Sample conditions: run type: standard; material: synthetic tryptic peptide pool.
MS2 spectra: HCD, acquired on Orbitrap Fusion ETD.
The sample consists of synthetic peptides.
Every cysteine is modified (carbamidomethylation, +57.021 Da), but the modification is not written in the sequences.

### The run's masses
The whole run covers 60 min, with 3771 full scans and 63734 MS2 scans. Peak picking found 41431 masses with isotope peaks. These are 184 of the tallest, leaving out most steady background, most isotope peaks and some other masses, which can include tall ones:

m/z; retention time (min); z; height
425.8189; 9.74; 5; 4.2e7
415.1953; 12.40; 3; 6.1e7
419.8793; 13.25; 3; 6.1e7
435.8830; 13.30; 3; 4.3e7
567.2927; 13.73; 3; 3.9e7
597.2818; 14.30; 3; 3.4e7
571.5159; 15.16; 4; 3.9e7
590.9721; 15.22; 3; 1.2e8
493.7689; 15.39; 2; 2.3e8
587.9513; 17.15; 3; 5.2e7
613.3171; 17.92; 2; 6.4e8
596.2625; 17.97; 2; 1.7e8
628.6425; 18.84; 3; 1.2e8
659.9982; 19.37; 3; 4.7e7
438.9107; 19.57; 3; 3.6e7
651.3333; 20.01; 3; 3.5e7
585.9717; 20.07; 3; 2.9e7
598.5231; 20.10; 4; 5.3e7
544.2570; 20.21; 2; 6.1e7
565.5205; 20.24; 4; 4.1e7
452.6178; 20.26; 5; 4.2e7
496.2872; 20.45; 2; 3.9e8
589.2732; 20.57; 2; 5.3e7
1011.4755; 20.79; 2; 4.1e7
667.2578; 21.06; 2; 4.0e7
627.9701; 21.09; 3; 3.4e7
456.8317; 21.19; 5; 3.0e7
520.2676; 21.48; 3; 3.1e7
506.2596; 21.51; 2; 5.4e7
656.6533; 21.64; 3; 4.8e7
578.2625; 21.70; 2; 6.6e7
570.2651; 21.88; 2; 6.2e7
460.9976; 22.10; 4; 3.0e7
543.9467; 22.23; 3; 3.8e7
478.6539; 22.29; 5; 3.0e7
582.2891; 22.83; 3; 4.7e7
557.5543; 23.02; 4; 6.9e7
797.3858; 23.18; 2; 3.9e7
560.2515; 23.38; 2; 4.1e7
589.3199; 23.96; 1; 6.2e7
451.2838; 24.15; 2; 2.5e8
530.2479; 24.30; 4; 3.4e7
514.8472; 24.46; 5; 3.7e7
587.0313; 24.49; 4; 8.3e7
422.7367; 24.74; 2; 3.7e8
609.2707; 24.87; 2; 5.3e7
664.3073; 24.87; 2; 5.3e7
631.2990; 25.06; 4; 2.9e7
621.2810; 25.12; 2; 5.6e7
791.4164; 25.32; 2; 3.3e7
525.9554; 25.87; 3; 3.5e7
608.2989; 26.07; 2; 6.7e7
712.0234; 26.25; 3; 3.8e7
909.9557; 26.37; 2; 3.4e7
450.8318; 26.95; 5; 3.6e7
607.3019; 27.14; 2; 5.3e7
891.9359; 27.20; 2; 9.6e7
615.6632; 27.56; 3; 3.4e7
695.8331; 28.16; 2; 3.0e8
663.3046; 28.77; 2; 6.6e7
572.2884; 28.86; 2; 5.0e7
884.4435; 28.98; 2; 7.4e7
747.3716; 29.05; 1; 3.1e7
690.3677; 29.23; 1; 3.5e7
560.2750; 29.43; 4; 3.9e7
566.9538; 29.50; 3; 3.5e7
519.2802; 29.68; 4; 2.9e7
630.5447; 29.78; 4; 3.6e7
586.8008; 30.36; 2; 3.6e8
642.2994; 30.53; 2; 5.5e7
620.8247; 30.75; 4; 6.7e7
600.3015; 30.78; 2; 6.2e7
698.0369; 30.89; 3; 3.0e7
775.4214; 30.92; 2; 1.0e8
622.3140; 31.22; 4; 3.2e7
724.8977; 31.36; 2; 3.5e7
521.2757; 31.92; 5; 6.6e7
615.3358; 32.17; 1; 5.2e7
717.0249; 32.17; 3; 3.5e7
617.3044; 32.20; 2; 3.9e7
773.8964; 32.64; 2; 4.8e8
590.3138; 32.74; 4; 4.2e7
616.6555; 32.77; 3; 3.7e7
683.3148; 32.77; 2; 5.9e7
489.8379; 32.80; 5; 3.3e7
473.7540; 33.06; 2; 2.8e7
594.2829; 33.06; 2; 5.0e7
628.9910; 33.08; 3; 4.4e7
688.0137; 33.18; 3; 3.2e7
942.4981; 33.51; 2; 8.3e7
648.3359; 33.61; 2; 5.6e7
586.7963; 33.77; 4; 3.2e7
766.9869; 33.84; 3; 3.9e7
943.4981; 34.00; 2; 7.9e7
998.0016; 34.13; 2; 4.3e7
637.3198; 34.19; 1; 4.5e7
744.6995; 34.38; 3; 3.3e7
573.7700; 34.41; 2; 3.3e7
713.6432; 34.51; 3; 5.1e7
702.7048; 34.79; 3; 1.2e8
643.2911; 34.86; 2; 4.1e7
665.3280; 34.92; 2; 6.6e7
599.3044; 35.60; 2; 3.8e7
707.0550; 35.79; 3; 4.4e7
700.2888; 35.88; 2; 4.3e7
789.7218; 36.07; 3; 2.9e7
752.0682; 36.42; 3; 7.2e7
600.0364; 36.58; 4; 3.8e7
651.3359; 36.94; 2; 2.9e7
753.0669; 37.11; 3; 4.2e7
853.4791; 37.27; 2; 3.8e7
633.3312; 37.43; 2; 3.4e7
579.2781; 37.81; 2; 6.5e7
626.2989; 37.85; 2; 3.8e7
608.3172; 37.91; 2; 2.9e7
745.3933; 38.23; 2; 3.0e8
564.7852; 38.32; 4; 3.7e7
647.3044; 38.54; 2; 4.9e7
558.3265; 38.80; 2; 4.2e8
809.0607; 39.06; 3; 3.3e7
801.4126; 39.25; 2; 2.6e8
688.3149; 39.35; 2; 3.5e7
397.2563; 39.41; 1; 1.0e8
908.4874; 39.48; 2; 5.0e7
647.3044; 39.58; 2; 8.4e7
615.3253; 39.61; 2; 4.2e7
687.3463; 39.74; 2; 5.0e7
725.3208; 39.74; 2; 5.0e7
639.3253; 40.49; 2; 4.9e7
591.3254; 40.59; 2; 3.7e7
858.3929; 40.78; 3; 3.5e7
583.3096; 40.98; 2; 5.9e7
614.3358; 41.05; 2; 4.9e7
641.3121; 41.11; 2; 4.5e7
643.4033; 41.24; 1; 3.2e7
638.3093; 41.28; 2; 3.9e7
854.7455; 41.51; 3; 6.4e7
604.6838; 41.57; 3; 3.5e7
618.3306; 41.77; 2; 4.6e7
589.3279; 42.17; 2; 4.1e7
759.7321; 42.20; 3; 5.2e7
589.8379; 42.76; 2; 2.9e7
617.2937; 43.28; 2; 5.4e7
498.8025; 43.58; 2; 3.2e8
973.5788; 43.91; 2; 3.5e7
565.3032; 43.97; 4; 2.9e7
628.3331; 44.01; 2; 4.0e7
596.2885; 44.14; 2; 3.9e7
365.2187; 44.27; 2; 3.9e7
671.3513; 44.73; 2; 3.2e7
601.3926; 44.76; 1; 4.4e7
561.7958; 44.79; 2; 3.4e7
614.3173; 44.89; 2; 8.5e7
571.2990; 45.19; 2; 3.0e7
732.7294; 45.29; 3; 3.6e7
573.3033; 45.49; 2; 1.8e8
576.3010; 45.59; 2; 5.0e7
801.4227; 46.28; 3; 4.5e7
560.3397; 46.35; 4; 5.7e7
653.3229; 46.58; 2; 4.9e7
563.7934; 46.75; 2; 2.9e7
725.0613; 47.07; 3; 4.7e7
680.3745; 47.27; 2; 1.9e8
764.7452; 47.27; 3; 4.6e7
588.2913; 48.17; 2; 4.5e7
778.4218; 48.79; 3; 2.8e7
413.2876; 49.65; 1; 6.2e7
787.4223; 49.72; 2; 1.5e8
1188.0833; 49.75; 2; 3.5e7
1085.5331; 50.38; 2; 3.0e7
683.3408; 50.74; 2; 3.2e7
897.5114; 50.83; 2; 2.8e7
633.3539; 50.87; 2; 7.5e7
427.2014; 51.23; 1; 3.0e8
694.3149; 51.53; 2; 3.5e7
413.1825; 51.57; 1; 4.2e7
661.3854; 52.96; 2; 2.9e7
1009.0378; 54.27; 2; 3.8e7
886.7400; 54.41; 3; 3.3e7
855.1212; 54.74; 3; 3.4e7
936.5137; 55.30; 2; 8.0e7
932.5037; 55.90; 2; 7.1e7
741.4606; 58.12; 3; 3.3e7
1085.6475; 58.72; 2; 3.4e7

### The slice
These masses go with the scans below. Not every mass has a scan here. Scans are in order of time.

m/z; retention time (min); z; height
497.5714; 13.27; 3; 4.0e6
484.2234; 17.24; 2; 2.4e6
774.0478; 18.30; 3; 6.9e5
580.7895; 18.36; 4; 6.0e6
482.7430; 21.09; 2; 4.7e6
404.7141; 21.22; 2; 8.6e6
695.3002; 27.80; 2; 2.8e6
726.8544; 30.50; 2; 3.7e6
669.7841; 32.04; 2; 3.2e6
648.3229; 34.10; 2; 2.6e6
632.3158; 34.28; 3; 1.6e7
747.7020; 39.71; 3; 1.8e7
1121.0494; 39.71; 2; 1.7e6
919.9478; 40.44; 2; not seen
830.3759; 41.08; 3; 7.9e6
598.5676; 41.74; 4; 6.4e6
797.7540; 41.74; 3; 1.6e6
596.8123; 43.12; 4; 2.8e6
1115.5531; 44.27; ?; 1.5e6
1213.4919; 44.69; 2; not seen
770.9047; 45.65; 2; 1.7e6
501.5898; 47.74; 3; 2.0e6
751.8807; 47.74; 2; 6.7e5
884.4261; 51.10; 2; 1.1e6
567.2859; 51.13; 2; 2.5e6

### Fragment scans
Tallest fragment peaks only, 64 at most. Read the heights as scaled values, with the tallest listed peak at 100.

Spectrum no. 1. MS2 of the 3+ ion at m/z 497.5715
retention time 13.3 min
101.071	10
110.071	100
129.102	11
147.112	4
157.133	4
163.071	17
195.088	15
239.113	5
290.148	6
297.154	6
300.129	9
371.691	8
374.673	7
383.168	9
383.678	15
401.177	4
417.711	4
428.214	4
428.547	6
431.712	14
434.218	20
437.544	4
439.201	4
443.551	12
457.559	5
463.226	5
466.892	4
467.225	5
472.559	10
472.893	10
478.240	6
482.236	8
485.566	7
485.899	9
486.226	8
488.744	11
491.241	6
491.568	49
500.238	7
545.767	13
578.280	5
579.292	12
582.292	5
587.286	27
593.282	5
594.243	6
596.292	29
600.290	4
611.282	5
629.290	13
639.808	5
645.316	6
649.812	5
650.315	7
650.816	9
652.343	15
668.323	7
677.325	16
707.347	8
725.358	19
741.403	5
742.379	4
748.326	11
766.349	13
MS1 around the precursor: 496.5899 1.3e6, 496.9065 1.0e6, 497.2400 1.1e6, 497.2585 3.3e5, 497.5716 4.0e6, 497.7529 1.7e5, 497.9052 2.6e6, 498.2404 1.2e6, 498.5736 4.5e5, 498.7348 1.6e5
Assignments:
- 163.071: y2
- 300.129: y3
- 401.177: y4
- 629.290: y6
- 766.349: y7
- 383.678: y7++
- 677.325: y13++
- 195.088: b2
- 383.168: b4
- 725.358: b7
- 431.712: b8++
- 545.767: b10++
- 596.292: b11++
- 482.236: y5-H2O
- 611.282: y6-H2O
- 374.673: y7-H2O++
- 639.808: y12-H2O++
- 668.323: y13-H2O++
- 478.240: b5-H2O
- 579.292: b6-H2O
- 290.148: b6-H2O++
- 707.347: b7-H2O
- 587.286: b11-H2O++
- 491.568: precursor-H2O+++
- 239.113: int. TH
- 467.225: int. HEVT
- 101.071: imm(Q)
- 110.071: imm(H)
ID: HGTSLTQHEVTHSG
Reliability: very strong

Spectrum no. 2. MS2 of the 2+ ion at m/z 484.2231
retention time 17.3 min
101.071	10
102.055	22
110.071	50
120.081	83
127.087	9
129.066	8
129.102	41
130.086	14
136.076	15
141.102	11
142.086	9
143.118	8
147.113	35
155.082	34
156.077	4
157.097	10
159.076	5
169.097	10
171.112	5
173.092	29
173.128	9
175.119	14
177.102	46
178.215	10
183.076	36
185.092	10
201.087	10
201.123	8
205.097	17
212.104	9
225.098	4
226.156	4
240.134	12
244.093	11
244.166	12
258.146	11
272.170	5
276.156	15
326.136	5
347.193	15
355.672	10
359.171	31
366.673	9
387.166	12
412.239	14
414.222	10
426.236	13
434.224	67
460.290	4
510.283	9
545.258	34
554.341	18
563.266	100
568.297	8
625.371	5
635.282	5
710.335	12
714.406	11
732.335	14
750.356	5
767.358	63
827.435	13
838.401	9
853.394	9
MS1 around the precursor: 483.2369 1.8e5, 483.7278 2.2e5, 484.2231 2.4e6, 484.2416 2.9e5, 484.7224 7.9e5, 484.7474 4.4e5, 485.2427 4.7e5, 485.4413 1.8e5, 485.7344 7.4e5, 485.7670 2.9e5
Assignments:
- 147.113: y1
- 276.156: y2
- 347.193: y3
- 434.224: y4
- 563.266: y5
- 710.335: y6
- 355.672: y6++
- 767.358: y7
- 838.401: y8
- 201.087: b2
- 129.102: y1-H2O
- 130.086: y1-NH3
- 258.146: y2-H2O
- 545.258: y5-H2O
- 183.076: b2-H2O
- 387.166: b4-H2O
- 102.055: a1
- 173.092: a2
- 101.071: int. AG-CO
- 129.066: int. AG
- 159.076: int. SA
- 177.102: int. GF-CO
- 205.097: int. GF
- 120.081: imm(F)
ID: EAGFESAEK
Reliability: very strong

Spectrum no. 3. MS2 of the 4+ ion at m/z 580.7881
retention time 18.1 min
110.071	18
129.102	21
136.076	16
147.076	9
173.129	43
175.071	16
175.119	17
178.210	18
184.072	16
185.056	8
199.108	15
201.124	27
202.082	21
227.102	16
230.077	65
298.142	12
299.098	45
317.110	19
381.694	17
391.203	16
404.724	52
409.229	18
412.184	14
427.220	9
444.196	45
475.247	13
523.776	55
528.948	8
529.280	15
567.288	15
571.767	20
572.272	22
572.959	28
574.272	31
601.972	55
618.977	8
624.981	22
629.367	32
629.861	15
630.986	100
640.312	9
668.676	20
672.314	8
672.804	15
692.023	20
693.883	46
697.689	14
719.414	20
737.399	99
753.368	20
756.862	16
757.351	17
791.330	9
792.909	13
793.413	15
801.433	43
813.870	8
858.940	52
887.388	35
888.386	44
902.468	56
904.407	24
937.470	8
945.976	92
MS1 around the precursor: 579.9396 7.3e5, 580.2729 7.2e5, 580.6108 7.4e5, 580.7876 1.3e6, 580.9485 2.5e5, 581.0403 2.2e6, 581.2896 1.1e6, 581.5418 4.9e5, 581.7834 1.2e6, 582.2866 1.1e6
Assignments:
- 175.119: y1
- 409.229: y3
- 629.367: y11++
- 693.883: y12++
- 737.399: y13++
- 801.433: y14++
- 858.940: y15++
- 572.959: y15+++
- 902.468: y16++
- 601.972: y16+++
- 945.976: y17++
- 630.986: y17+++
- 668.676: y18+++
- 697.689: y19+++
- 230.077: b2
- 317.110: b3
- 792.909: y14-NH3++
- 937.470: y17-NH3++
- 299.098: b3-H2O
- 412.184: b4-H2O
- 202.082: a2
- 147.076: int. SS-CO
- 173.129: int. SL-CO
- 175.071: int. SS
- 201.124: int. SL
- 110.071: imm(H)
- 629.861: y11++ isotope
- 793.413: y14-NH3++ isotope
ID: NDSLSSDQSESVRPSPPKPHR
Reliability: very strong

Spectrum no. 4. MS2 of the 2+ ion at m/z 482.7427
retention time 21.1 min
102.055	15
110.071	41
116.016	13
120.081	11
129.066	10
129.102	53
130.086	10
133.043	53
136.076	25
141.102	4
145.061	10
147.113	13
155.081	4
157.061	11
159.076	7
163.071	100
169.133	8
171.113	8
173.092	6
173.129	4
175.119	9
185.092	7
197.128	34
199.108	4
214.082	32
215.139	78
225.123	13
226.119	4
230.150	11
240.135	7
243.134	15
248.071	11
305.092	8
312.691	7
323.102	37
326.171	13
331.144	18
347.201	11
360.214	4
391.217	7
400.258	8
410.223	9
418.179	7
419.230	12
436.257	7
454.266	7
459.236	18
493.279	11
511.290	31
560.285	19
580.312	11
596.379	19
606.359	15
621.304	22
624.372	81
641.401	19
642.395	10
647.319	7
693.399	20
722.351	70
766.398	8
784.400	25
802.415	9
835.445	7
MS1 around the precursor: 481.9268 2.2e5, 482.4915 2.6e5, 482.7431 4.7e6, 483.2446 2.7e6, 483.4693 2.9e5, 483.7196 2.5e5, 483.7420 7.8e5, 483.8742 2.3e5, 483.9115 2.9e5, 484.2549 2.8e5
Assignments:
- 163.071: y2
- 323.102: y3
- 621.304: y6
- 722.351: y7
- 243.134: b2
- 802.415: b7
- 145.061: y2-H2O
- 305.092: y3-H2O
- 418.179: y4-H2O
- 225.123: b2-H2O
- 326.171: b3-H2O
- 454.266: b4-H2O
- 511.290: b5-H2O
- 624.372: b6-H2O
- 312.691: b6-H2O++
- 784.400: b7-H2O
- 102.055: a1
- 215.139: a2
- 171.113: int. GL
- 230.150: int. TK
- 248.071: int. CS
- 331.144: int. GLC
- 400.258: int. LTKG
- 459.236: int. KGLC
- 133.043: imm(C(cam))
ID: ELTKGLCSG
Reliability: very strong

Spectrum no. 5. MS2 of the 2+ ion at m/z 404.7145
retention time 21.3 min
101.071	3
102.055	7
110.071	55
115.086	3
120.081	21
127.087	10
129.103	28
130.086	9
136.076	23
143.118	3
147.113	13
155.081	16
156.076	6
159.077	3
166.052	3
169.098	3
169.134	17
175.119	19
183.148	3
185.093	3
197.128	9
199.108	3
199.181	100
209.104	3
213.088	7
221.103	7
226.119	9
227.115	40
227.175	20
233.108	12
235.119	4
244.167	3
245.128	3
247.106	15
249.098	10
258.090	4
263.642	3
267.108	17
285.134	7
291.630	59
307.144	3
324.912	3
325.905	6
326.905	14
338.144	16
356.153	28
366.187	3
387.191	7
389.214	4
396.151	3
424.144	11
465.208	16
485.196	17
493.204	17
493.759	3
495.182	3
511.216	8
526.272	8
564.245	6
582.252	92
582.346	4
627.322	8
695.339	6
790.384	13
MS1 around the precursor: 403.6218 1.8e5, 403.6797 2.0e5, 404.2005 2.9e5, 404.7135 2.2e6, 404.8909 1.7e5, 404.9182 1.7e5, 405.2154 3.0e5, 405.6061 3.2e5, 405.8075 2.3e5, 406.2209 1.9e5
Assignments:
- 227.115: y2
- 356.153: y3
- 485.196: y4
- 582.252: y5
- 291.630: y5++
- 695.339: y6
- 227.175: b2
- 209.104: y2-H2O
- 338.144: y3-H2O
- 564.245: y5-H2O
- 199.181: a2
- 249.098: int. EH-H2O
- 267.108: int. EH
- 396.151: int. EEH
- 493.204: int. PEEH
- 102.055: imm(E)
- 110.071: imm(H)
ID: ILPEEHA
Reliability: very strong

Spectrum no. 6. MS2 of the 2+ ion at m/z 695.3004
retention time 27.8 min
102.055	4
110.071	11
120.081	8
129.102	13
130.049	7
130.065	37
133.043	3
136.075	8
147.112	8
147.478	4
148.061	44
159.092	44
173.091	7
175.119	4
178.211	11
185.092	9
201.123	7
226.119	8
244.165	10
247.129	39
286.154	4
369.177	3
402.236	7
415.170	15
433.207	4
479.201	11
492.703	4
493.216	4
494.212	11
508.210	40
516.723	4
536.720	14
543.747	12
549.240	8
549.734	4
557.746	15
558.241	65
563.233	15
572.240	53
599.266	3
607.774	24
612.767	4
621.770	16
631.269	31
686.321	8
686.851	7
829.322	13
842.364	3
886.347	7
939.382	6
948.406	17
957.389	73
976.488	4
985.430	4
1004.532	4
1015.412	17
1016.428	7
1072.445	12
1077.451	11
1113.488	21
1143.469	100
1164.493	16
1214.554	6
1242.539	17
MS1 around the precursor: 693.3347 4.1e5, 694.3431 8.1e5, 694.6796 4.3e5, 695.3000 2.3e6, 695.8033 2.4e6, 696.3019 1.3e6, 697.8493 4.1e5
Assignments:
- 148.061: y1
- 247.129: y2
- 433.207: y3
- 948.406: y7
- 1077.451: y8
- 1164.493: y9
- 631.269: y10++
- 226.119: b3
- 842.364: b8
- 957.389: b9
- 479.201: b9++
- 1143.469: b10
- 572.240: b10++
- 1242.539: b11
- 621.770: b11++
- 130.049: y1-H2O
- 939.382: b9-H2O
- 563.233: b10-H2O++
- 612.767: b11-H2O++
- 1214.554: a11
- 185.092: int. PS
- 286.154: int. RE
- 102.055: imm(E)
- 159.092: imm(W)
ID: AGPSEDREDWVE
Reliability: very strong

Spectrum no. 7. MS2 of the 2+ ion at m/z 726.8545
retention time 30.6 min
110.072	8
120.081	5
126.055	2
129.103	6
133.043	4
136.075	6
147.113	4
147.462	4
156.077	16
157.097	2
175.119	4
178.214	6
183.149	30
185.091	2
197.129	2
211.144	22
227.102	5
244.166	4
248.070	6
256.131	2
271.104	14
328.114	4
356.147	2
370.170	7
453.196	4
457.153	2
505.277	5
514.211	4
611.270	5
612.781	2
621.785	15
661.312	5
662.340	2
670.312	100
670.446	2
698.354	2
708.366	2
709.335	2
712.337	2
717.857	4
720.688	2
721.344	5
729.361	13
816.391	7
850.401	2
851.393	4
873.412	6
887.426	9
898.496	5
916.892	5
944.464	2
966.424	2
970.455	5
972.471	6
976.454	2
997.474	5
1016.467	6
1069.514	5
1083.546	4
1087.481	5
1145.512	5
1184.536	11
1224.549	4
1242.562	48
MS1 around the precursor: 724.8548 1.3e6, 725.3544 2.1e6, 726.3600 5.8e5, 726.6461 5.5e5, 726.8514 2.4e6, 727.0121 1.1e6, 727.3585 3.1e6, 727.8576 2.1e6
Assignments:
- 156.077: y1
- 271.104: y2
- 370.170: y3
- 729.361: y6
- 816.391: y7
- 887.426: y8
- 1016.467: y9
- 1145.512: y10
- 1242.562: y11
- 621.785: y11++
- 670.312: y12++
- 211.144: b2
- 1083.546: b10
- 1224.549: y11-H2O
- 612.781: y11-H2O++
- 661.312: y12-H2O++
- 183.149: a2
- 157.097: int. SP-CO
- 185.091: int. SP
- 227.102: int. PE
- 256.131: int. ASP
- 356.147: int. PEE
- 453.196: int. PPEE
- 514.211: int. PEEAS
- 611.270: int. PPEEAS
- 110.072: imm(H)
- 136.075: imm(Y)
ID: LPPEEASPYVVDH
Reliability: very strong

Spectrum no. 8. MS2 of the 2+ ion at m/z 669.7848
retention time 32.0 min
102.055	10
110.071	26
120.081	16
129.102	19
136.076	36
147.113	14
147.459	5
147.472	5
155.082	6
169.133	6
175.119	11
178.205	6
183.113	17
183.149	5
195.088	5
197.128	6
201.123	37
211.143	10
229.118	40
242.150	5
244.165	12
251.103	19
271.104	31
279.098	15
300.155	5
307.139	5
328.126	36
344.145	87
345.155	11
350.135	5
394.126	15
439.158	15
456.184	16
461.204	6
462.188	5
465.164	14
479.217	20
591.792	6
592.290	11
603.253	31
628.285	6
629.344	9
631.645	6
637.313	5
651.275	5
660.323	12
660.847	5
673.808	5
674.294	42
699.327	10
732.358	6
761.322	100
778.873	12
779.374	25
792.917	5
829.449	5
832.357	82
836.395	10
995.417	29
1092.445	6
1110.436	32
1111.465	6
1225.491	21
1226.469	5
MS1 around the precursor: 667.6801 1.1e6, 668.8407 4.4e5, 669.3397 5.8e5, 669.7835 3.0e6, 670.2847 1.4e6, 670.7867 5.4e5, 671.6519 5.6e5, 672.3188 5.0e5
Assignments:
- 271.104: y2
- 328.126: y3
- 456.184: y4
- 603.253: y5
- 674.294: y6
- 761.322: y7
- 832.357: y8
- 995.417: y9
- 229.118: b2
- 344.145: b3
- 439.158: y4-NH3
- 1092.445: y10-H2O
- 201.123: a2
- 195.088: int. GH
- 251.103: int. DY-CO
- 279.098: int. DY
- 350.135: int. DYA
- 394.126: int. DDY
- 465.164: int. DDYA
- 110.071: imm(H)
- 120.081: imm(F)
- 136.076: imm(Y)
ID: LDDYASAFQGHD
Reliability: very strong

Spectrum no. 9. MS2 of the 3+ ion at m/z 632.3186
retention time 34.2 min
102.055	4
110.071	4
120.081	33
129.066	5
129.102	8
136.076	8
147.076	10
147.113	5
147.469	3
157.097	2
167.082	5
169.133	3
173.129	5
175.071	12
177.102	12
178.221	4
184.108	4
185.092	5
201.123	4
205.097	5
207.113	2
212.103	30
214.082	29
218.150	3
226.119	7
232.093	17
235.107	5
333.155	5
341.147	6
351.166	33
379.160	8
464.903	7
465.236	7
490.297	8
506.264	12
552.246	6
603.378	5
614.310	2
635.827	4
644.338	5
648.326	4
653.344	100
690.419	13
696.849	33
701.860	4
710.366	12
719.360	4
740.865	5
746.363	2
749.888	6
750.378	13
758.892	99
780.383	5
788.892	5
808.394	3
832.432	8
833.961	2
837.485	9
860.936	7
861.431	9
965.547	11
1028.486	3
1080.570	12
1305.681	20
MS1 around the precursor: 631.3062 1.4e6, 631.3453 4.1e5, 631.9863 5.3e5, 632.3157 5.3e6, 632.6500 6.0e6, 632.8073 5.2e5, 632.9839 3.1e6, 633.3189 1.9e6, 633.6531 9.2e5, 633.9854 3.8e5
Assignments:
- 147.113: y1
- 218.150: y2
- 490.297: y5
- 603.378: y6
- 690.419: y7
- 837.485: y8
- 965.547: y10
- 1080.570: y11
- 1305.681: y13
- 653.344: y13++
- 710.366: y14++
- 758.892: y15++
- 832.432: y16++
- 860.936: y17++
- 175.071: b2
- 232.093: b3
- 379.160: b4
- 129.102: y1-H2O
- 201.123: y2-NH3
- 644.338: y13-H2O++
- 749.888: y15-H2O++
- 750.378: y15-NH3++
- 214.082: b3-H2O
- 147.076: a2
- 351.166: a4
- 129.066: int. GA
- 177.102: int. GF-CO
- 184.108: int. PN-CO
- 205.097: int. GF
- 207.113: int. FS-CO
- 212.103: int. PN
- 226.119: int. PQ
- 235.107: int. FS
- 341.147: int. PQD
- 552.246: int. PNPQD
- 120.081: imm(F)
- 861.431: y17++ isotope
ID: SSGFPNPQDGAFSLSGKAK
Reliability: very strong

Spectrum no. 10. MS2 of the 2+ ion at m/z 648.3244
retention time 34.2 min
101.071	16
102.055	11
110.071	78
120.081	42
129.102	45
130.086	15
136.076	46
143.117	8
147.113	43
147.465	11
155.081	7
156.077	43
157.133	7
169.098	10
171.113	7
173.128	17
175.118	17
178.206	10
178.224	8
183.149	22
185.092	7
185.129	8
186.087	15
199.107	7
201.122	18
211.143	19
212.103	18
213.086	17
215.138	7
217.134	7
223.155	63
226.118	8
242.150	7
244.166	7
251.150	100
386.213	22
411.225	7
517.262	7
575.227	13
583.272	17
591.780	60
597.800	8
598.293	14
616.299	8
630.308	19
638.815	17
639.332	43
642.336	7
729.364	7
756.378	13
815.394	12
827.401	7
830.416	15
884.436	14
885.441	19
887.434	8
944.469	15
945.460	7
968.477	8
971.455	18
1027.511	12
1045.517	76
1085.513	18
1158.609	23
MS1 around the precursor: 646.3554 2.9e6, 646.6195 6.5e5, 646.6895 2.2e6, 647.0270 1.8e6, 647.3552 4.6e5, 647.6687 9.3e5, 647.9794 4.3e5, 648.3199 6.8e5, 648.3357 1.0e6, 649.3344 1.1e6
Assignments:
- 156.077: y1
- 756.378: y6
- 827.401: y7
- 884.436: y8
- 971.455: y9
- 1085.513: y10
- 591.780: y11++
- 211.143: b2
- 639.332: b7
- 583.272: y11-NH3++
- 183.149: a2
- 110.071: imm(H)
ID: IPNSGAVDWTVH
Reliability: very strong

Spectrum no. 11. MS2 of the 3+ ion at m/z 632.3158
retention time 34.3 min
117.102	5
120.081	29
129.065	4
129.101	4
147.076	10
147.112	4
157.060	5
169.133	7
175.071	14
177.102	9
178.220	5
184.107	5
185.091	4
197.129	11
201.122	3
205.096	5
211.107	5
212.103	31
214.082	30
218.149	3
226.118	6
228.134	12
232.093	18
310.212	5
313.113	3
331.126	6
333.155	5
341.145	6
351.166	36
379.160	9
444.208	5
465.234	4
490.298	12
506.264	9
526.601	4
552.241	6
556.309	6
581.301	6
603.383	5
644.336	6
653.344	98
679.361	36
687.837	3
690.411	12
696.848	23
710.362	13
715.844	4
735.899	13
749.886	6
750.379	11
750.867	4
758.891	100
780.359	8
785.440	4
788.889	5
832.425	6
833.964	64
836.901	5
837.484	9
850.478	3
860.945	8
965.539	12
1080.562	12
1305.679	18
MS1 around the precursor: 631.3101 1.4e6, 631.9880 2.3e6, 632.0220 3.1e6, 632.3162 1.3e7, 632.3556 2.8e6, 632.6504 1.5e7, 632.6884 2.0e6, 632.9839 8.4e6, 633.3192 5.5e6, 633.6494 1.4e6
The same precursor as scan 9 and at about the same time. Shared peaks include that scan's y8, y10, y11, y13, y13++, y14++, y15++ and y16++.
Assignments:
- 147.112: y1
- 218.149: y2
- 490.298: y5
- 603.383: y6
- 690.411: y7
- 837.484: y8
- 965.539: y10
- 1080.562: y11
- 1305.679: y13
- 653.344: y13++
- 710.362: y14++
- 758.891: y15++
- 832.425: y16++
- 175.071: b2
- 232.093: b3
- 379.160: b4
- 129.101: y1-H2O
- 201.122: y2-NH3
- 644.336: y13-H2O++
- 749.886: y15-H2O++
- 750.379: y15-NH3++
- 157.060: b2-H2O
- 214.082: b3-H2O
- 147.076: a2
- 351.166: a4
- 129.065: int. GA
- 177.102: int. GF-CO
- 184.107: int. PN-CO
- 205.096: int. GF
- 212.103: int. PN
- 226.118: int. PQ
- 341.145: int. PQD
- 552.241: int. PNPQD
- 120.081: imm(F)
ID: SSGFPNPQDGAFSLSGKAK
Reliability: very strong

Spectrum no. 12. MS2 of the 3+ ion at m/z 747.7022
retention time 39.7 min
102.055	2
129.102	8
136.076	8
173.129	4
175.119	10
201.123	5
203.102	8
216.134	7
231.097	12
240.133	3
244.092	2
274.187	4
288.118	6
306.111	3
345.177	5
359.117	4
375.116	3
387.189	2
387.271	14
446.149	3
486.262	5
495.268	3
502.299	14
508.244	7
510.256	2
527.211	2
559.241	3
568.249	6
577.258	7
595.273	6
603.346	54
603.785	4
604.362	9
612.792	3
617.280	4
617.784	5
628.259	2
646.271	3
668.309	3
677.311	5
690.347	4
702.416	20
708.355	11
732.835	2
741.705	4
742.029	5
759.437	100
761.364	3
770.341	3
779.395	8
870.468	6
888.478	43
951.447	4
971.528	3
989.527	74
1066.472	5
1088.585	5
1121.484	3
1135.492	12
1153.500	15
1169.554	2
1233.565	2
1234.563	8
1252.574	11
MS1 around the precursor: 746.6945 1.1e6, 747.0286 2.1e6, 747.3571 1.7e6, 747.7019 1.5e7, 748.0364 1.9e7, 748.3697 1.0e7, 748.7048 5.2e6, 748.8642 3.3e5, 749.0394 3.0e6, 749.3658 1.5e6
Assignments:
- 175.119: y1
- 274.187: y2
- 387.271: y3
- 502.299: y4
- 603.346: y5
- 702.416: y6
- 759.437: y7
- 888.478: y8
- 989.527: y9
- 495.268: y9++
- 1088.585: y10
- 216.134: b2
- 345.177: b3
- 508.244: b4
- 595.273: b5
- 708.355: b6
- 779.395: b7
- 951.447: b9
- 1066.472: b10
- 1153.500: b11
- 577.258: b11++
- 1252.574: b12
- 677.311: b13++
- 770.341: b15++
- 870.468: y8-H2O
- 486.262: y9-H2O++
- 690.347: b6-H2O
- 1135.492: b11-H2O
- 568.249: b11-H2O++
- 1234.563: b12-H2O
- 617.784: b12-H2O++
- 668.309: b13-H2O++
- 732.835: b14-H2O++
- 741.705: precursor-H2O+++
- 742.029: precursor-NH3+++
- 173.129: int. SI-CO
- 201.123: int. SI
- 203.102: int. TE-CO
- 231.097: int. TE
- 244.092: int. AGD
- 288.118: int. TEG
- 359.117: int. AGDD
- 375.116: int. GDDS
- 387.189: int. VTEG
- 102.055: imm(E)
- 136.076: imm(Y)
ID: SKEYSIAGDDSVTEGVTDLVR
Reliability: very strong

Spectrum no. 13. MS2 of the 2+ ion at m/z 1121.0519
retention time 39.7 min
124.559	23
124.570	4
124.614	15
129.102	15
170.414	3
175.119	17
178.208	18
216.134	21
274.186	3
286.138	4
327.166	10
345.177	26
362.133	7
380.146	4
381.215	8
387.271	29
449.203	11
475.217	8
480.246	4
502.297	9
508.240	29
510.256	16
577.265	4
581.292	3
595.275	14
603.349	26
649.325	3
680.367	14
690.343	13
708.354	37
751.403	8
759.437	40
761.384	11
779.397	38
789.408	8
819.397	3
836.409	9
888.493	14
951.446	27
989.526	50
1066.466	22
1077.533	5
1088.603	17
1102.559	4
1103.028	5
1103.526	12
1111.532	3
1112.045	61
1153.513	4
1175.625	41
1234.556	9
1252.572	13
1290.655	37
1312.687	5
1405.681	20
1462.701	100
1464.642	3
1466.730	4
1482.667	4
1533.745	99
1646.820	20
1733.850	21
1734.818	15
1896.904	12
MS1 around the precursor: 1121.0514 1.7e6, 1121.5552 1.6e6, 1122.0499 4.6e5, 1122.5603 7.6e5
Same neutral mass as scan 12, at another charge and at about the same time. Recurring here: that scan's y2, y3, y4, y5, y7, y8, y9 and y10.
Assignments:
- 175.119: y1
- 274.186: y2
- 387.271: y3
- 502.297: y4
- 603.349: y5
- 759.437: y7
- 888.493: y8
- 989.526: y9
- 1088.603: y10
- 1175.625: y11
- 1290.655: y12
- 1405.681: y13
- 1462.701: y14
- 1533.745: y15
- 1646.820: y16
- 1733.850: y17
- 1896.904: y18
- 1077.533: y20++
- 216.134: b2
- 345.177: b3
- 508.240: b4
- 595.275: b5
- 708.354: b6
- 779.397: b7
- 836.409: b8
- 951.446: b9
- 1066.466: b10
- 1153.513: b11
- 577.265: b11++
- 1252.572: b12
- 1482.667: b14
- 327.166: b3-H2O
- 690.343: b6-H2O
- 761.384: b7-H2O
- 819.397: b8-NH3
- 1234.556: b12-H2O
- 1464.642: b14-H2O
- 480.246: a4
- 680.367: a6
- 751.403: a7
- 1112.045: precursor-H2O++
- 286.138: int. EGV
- 362.133: int. EYS-H2O
- 380.146: int. EYS
ID: SKEYSIAGDDSVTEGVTDLVR
Reliability: very strong

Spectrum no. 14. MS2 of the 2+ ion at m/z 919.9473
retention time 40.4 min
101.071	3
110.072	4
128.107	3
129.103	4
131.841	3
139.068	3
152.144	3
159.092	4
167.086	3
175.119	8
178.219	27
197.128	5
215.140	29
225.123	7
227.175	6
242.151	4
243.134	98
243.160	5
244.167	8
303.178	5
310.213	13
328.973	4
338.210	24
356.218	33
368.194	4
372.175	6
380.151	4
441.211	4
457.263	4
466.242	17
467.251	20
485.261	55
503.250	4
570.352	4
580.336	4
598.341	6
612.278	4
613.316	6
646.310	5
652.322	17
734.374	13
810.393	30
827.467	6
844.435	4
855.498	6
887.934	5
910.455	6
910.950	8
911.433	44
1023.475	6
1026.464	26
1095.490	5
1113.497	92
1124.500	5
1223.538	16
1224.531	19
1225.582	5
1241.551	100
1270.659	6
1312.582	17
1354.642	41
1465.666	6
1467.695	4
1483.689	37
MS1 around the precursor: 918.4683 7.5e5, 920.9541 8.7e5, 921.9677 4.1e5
Assignments:
- 175.119: y1
- 303.178: y2
- 466.242: y3
- 652.322: y4
- 810.393: y6
- 911.433: y7
- 1026.464: y8
- 1113.497: y9
- 1241.551: y10
- 1354.642: y11
- 1483.689: y12
- 243.134: b2
- 356.218: b3
- 485.261: b4
- 598.341: b5
- 1095.490: y9-H2O
- 1223.538: y10-H2O
- 1224.531: y10-NH3
- 612.278: y10-H2O++
- 1465.666: y12-H2O
- 225.123: b2-H2O
- 338.210: b3-H2O
- 467.251: b4-H2O
- 580.336: b5-H2O
- 910.455: b8-H2O
- 215.140: a2
- 457.263: a4
- 570.352: a5
- 910.950: precursor-H2O++
- 227.175: int. LI
- 242.151: int. IQ
- 101.071: imm(Q)
- 159.092: imm(W)
ID: ELIEIQSDTGTWYQR
Reliability: very strong

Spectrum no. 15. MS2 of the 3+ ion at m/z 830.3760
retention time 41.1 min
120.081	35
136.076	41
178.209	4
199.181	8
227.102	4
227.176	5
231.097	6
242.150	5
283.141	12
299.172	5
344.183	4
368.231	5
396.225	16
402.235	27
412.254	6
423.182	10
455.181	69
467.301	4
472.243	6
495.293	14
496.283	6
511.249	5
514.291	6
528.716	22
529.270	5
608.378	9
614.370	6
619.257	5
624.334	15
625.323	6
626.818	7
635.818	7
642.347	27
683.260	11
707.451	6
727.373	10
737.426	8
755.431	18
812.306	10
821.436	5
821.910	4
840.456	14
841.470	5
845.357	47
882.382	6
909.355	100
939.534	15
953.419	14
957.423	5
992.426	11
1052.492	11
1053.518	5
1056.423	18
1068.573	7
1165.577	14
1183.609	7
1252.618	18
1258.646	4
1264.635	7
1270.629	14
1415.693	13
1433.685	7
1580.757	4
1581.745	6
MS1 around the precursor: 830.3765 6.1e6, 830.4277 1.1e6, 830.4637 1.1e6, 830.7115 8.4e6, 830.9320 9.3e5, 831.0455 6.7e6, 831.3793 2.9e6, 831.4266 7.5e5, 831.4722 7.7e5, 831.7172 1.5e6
Assignments:
- 683.260: y5
- 812.306: y6
- 909.355: y7
- 455.181: y7++
- 1056.423: y8
- 528.716: y8++
- 227.176: b2
- 727.373: b6
- 840.456: b7
- 939.534: b8
- 1068.573: b9
- 1183.609: b10
- 1270.629: b11
- 635.818: b11++
- 1433.685: b12
- 1580.757: b13
- 619.257: y5-CH4SO
- 845.357: y7-CH4SO
- 423.182: y7-CH4SO++
- 992.426: y8-CH4SO
- 1165.577: b10-H2O
- 1252.618: b11-H2O
- 626.818: b11-H2O++
- 1415.693: b12-H2O
- 199.181: a2
- 227.102: int. PE
- 120.081: imm(F)
- 136.076: imm(Y)
- 841.470: b7 isotope
- 1581.745: b13 isotope
ID: IISEHFLVEDSYFPENM[Oxidation]CSR
Reliability: very strong

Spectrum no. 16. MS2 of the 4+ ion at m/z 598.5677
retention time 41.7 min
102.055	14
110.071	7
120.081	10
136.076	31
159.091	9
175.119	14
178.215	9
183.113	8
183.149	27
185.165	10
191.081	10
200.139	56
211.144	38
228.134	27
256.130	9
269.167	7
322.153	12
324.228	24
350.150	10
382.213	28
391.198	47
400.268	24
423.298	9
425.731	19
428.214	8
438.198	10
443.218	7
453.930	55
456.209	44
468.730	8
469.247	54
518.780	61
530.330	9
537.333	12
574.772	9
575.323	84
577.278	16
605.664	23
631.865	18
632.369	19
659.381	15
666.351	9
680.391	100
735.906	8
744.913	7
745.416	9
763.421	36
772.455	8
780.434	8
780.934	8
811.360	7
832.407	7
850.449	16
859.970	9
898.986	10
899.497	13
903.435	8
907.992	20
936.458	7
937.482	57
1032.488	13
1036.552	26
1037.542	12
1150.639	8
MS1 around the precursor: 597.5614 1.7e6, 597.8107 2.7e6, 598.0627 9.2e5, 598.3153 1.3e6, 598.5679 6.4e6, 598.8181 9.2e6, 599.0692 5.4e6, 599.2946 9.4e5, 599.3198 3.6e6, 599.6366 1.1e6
Assignments:
- 175.119: y1
- 400.268: y3
- 269.167: y4++
- 763.421: y6
- 382.213: y6++
- 850.449: y7
- 425.731: y7++
- 937.482: y8
- 469.247: y8++
- 1036.552: y9
- 518.780: y9++
- 575.323: y10++
- 631.865: y11++
- 680.391: y12++
- 453.930: y12+++
- 744.913: y13++
- 780.434: y14++
- 907.992: y17++
- 605.664: y17+++
- 228.134: b2
- 391.198: b3
- 577.278: b4
- 832.407: b7
- 903.435: b8
- 1032.488: b9
- 745.416: y6-H2O
- 735.906: y13-H2O++
- 898.986: y17-H2O++
- 200.139: a2
- 183.149: int. PL-CO
- 211.144: int. PL
- 256.130: int. PGT
- 322.153: int. YW-CO
- 324.228: int. PLL
- 350.150: int. YW
- 423.298: int. PLLV
- 456.209: int. PGTAE
- 102.055: imm(E)
- 110.071: imm(H)
- 136.076: imm(Y)
- 159.091: imm(W)
- 632.369: y11++ isotope
- 780.934: y14++ isotope
- 899.497: y17-H2O++ isotope
- 1037.542: y9 isotope
ID: NLYWPGTAEPLLVSSPEHPKR
Reliability: very strong

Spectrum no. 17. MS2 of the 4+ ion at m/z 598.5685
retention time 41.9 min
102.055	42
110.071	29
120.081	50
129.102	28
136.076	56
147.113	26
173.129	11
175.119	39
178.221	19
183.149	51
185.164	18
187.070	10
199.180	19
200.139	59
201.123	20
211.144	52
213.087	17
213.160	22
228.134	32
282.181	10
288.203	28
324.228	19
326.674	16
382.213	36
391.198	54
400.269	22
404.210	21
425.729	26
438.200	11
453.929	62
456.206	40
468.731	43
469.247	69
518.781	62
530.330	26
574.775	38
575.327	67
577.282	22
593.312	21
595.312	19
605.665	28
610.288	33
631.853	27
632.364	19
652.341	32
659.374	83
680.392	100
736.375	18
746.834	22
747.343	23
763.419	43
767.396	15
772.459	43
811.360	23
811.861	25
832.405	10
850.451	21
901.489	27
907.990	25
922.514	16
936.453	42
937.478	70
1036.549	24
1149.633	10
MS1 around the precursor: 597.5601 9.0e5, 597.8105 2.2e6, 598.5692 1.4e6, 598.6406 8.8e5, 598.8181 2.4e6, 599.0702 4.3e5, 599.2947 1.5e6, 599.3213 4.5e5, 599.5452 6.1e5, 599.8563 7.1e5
Same precursor as scan 16 and at about the same time. The peaks in common include scan 16's y9, y9++, y10++, y11++, y12++, y12+++, y17++ and y17+++.
Assignments:
- 175.119: y1
- 400.269: y3
- 763.419: y6
- 382.213: y6++
- 850.451: y7
- 425.729: y7++
- 937.478: y8
- 469.247: y8++
- 1036.549: y9
- 518.781: y9++
- 1149.633: y10
- 575.327: y10++
- 631.853: y11++
- 680.392: y12++
- 453.929: y12+++
- 907.990: y17++
- 605.665: y17+++
- 228.134: b2
- 391.198: b3
- 577.282: b4
- 832.405: b7
- 200.139: a2
- 183.149: int. PL-CO
- 185.164: int. LV-CO
- 211.144: int. PL
- 213.160: int. LV
- 324.228: int. PLL
- 456.206: int. PGTAE
- 102.055: imm(E)
- 110.071: imm(H)
- 136.076: imm(Y)
- 632.364: y11++ isotope
ID: NLYWPGTAEPLLVSSPEHPKR
Reliability: very strong

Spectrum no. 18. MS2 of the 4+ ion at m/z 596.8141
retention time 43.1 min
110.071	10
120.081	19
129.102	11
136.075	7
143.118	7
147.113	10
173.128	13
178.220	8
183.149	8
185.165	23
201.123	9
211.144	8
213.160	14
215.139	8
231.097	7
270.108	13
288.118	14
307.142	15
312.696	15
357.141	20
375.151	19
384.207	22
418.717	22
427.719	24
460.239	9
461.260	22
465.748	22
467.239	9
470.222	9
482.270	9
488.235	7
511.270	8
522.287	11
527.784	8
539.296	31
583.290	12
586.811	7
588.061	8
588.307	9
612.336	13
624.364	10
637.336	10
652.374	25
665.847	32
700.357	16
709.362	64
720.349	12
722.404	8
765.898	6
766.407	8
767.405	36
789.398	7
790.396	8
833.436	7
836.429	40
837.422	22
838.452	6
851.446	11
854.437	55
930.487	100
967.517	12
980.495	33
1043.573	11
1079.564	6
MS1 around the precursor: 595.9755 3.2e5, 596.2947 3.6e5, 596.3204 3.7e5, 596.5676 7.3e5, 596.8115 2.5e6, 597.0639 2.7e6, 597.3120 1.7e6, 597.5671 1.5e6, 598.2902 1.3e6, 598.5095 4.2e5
Assignments:
- 147.113: y1
- 307.142: y2
- 583.290: y4
- 720.349: y5
- 833.436: y6
- 930.487: y7
- 465.748: y7++
- 1043.573: y8
- 522.287: y8++
- 586.811: y9++
- 637.336: y10++
- 665.847: y11++
- 709.362: y12++
- 765.898: y13++
- 482.270: b4
- 539.296: b5
- 652.374: b6
- 767.405: b7
- 384.207: b7++
- 854.437: b8
- 427.719: b8++
- 967.517: b9
- 527.784: b10++
- 129.102: y1-H2O
- 700.357: y12-H2O++
- 836.429: b8-H2O
- 837.422: b8-NH3
- 418.717: b8-H2O++
- 173.128: int. SL-CO
- 183.149: int. IP-CO
- 201.123: int. SL
- 211.144: int. IP
- 231.097: int. TE
- 270.108: int. GTE-H2O
- 288.118: int. GTE
- 375.151: int. SGTE
- 511.270: int. PLHY
- 110.071: imm(H)
- 136.075: imm(Y)
- 766.407: y13++ isotope
ID: PRLDGIDSLSGTEIPLHYICK
Reliability: very strong

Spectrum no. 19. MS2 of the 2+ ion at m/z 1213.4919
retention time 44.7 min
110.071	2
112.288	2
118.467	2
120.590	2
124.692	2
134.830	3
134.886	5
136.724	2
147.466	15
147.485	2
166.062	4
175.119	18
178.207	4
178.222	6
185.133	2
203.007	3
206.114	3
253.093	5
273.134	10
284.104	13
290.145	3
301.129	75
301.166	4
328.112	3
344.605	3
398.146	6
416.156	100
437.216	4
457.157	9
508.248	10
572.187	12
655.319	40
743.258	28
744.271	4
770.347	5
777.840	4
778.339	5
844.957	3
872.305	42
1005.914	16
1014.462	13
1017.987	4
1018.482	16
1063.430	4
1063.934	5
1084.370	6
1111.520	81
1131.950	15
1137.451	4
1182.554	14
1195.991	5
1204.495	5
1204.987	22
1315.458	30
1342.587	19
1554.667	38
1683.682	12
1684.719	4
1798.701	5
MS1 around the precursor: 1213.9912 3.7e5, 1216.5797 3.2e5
Assignments:
- 175.119: y1
- 290.145: y2
- 437.216: y3
- 508.248: y4
- 655.319: y5
- 770.347: y6
- 1014.462: y8
- 1111.520: y9
- 1182.554: y10
- 1342.587: y11
- 1554.667: y13
- 777.840: y13++
- 1683.682: y14
- 1798.701: y15
- 1005.914: y17++
- 1063.430: y18++
- 1131.950: y19++
- 301.129: b2
- 416.156: b3
- 743.258: b6
- 872.305: b7
- 1084.370: b9
- 1315.458: b11
- 398.146: b3-H2O
- 273.134: a2
- 1204.495: precursor-H2O++
- 1204.987: precursor-NH3++
- 253.093: int. HD
- 328.112: int. DPD
- 457.157: int. PDDE
- 110.071: imm(H)
- 744.271: b6 isotope
- 778.339: y13++ isotope
- 1063.934: y18++ isotope
ID: YHDPDDEPDCAPPFDFAFDR
Reliability: very strong

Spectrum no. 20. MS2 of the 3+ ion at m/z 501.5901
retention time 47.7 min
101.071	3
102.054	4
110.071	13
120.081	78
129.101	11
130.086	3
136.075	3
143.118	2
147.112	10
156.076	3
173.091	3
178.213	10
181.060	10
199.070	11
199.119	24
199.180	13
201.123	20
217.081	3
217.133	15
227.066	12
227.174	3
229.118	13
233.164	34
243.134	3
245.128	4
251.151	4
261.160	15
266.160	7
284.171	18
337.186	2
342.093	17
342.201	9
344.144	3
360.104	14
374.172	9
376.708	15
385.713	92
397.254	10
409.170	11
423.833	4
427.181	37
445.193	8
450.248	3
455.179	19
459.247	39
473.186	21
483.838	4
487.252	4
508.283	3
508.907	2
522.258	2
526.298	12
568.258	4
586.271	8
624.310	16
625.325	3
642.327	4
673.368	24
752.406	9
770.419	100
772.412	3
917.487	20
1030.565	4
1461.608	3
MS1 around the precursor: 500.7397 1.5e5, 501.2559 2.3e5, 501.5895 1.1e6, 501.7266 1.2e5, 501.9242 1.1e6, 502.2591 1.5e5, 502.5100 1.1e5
Assignments:
- 147.112: y1
- 284.171: y2
- 397.254: y3
- 526.298: y4
- 673.368: y5
- 337.186: y5++
- 770.419: y6
- 385.713: y6++
- 917.487: y7
- 459.247: y7++
- 1030.565: y8
- 360.104: b3
- 473.186: b4
- 586.271: b5
- 129.101: y1-H2O
- 130.086: y1-NH3
- 266.160: y2-H2O
- 508.283: y4-H2O
- 752.406: y6-H2O
- 376.708: y6-H2O++
- 227.066: b2-H2O
- 342.093: b3-H2O
- 455.179: b4-H2O
- 568.258: b5-H2O
- 102.054: a1
- 217.081: a2
- 445.193: a4
- 199.180: int. II-CO
- 201.123: int. DI-CO
- 217.133: int. FP-CO
- 227.174: int. II
- 229.118: int. DI
- 233.164: int. IF-CO
- 243.134: int. EL
- 245.128: int. FP
- 251.151: int. LH
- 261.160: int. IF
- 342.201: int. DII
- 344.144: int. DDI
- 374.172: int. PFE
- 487.252: int. PFEL
- 624.310: int. PFELH
- 110.071: imm(H)
- 120.081: imm(F)
ID: EDDIIFPFELHK
Reliability: very strong

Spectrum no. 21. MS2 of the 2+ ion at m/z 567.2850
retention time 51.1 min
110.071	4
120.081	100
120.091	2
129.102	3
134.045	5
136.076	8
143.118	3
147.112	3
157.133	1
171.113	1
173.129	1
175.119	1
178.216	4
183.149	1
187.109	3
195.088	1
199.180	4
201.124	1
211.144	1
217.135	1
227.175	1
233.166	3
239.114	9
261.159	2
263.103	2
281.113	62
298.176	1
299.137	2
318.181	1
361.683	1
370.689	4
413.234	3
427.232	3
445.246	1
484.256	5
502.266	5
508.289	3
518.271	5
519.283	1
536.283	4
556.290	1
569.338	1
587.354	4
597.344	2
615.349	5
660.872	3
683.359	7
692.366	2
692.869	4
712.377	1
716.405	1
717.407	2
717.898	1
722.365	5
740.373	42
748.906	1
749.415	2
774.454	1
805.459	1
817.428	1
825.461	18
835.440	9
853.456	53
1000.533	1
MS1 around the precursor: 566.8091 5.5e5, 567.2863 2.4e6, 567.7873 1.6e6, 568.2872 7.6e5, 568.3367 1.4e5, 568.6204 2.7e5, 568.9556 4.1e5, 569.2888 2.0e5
Assignments:
- 134.045: y1
- 281.113: y2
- 239.114: b2
- 536.283: b5
- 740.373: b7
- 370.689: b7++
- 853.456: b8
- 427.232: b8++
- 1000.533: b9
- 263.103: y2-H2O
- 518.271: b5-H2O
- 722.365: b7-H2O
- 361.683: b7-H2O++
- 835.440: b8-H2O
- 508.289: a5
- 712.377: a7
- 825.461: a8
- 143.118: int. GI-CO
- 171.113: int. GI
- 173.129: int. SI-CO
- 201.124: int. SI
- 233.166: int. IF-CO
- 261.159: int. IF
- 298.176: int. PSI
- 318.181: int. IFG
- 445.246: int. PSIF
- 502.266: int. PSIFG
- 615.349: int. PSIFGI
- 110.071: imm(H)
- 120.081: imm(F)
- 519.283: b5-H2O isotope
ID: THPSIFGIFD
Reliability: very strong

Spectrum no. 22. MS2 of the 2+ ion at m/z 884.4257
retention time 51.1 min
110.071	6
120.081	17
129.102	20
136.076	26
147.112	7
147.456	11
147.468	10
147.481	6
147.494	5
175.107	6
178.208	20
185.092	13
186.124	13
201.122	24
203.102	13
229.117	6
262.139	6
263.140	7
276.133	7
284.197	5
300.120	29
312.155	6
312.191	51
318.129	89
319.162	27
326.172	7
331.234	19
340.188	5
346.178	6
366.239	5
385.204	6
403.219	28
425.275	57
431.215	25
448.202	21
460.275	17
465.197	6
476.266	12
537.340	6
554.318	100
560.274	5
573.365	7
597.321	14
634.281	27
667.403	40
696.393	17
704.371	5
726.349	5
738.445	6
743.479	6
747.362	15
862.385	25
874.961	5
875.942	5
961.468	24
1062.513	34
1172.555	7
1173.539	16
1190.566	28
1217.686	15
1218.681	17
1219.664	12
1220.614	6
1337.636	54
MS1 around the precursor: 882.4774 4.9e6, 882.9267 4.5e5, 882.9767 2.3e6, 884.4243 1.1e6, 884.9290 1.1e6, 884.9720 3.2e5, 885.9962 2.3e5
Assignments:
- 262.139: y2
- 319.162: y3
- 448.202: y4
- 634.281: y5
- 747.362: y6
- 862.385: y7
- 961.468: y8
- 1062.513: y9
- 1190.566: y10
- 1337.636: y11
- 203.102: b2
- 318.129: b3
- 431.215: b4
- 1172.555: y10-H2O
- 1173.539: y10-NH3
- 185.092: b2-H2O
- 300.120: b3-H2O
- 560.274: b5-H2O
- 175.107: a2
- 403.219: a4
- 186.124: int. GK
- 201.122: int. TV
- 229.117: int. DI
- 276.133: int. FQ
- 120.081: imm(F)
ID: TTDIFQTVDLWEGKD
Reliability: very strong

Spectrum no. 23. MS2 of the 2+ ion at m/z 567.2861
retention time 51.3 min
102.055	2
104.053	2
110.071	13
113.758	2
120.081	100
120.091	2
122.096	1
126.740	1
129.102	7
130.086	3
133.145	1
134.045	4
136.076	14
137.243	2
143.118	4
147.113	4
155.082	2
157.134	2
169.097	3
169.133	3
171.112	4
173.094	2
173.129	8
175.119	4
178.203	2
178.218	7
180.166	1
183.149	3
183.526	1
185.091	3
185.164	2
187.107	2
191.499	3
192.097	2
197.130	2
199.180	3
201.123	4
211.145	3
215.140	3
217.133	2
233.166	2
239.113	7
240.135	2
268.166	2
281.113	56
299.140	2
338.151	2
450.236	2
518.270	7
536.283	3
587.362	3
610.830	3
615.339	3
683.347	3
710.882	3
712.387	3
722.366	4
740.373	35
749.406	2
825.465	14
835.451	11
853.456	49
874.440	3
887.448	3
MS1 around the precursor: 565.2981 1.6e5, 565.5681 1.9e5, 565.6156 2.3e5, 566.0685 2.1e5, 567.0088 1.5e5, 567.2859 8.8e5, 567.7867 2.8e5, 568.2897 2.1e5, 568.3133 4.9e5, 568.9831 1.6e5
Same precursor as scan 21 and at about the same time. Recurring here: scan 21's b2, b5, b7, b8, y1 and y2.
Assignments:
- 134.045: y1
- 281.113: y2
- 239.113: b2
- 536.283: b5
- 683.347: b6
- 740.373: b7
- 853.456: b8
- 518.270: b5-H2O
- 722.366: b7-H2O
- 835.451: b8-H2O
- 712.387: a7
- 825.465: a8
- 143.118: int. GI-CO
- 171.112: int. GI
- 173.129: int. SI-CO
- 185.091: int. PS
- 201.123: int. SI
- 110.071: imm(H)
- 120.081: imm(F)
ID: THPSIFGIFD
Reliability: very strong

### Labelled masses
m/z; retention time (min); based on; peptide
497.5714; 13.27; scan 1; HGTSLTQHEVTHSG
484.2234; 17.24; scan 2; EAGFESAEK
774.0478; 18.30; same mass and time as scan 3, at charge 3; NDSLSSDQSESVRPSPPKPHR
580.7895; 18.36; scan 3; NDSLSSDQSESVRPSPPKPHR
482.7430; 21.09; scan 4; ELTKGLCSG
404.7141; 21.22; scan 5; ILPEEHA
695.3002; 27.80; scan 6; AGPSEDREDWVE
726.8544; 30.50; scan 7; LPPEEASPYVVDH
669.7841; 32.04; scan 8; LDDYASAFQGHD
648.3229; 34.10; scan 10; IPNSGAVDWTVH
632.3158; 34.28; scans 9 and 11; SSGFPNPQDGAFSLSGKAK
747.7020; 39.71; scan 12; SKEYSIAGDDSVTEGVTDLVR
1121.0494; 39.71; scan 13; SKEYSIAGDDSVTEGVTDLVR
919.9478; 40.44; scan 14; ELIEIQSDTGTWYQR
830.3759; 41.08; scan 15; IISEHFLVEDSYFPENM[Oxidation]CSR
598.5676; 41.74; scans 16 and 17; NLYWPGTAEPLLVSSPEHPKR
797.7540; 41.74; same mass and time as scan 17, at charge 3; NLYWPGTAEPLLVSSPEHPKR
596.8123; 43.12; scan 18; PRLDGIDSLSGTEIPLHYICK
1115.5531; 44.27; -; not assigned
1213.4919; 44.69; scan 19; YHDPDDEPDCAPPFDFAFDR
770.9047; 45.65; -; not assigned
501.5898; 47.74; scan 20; EDDIIFPFELHK
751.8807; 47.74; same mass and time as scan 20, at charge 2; EDDIIFPFELHK
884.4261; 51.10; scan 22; TTDIFQTVDLWEGKD
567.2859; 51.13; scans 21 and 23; THPSIFGIFD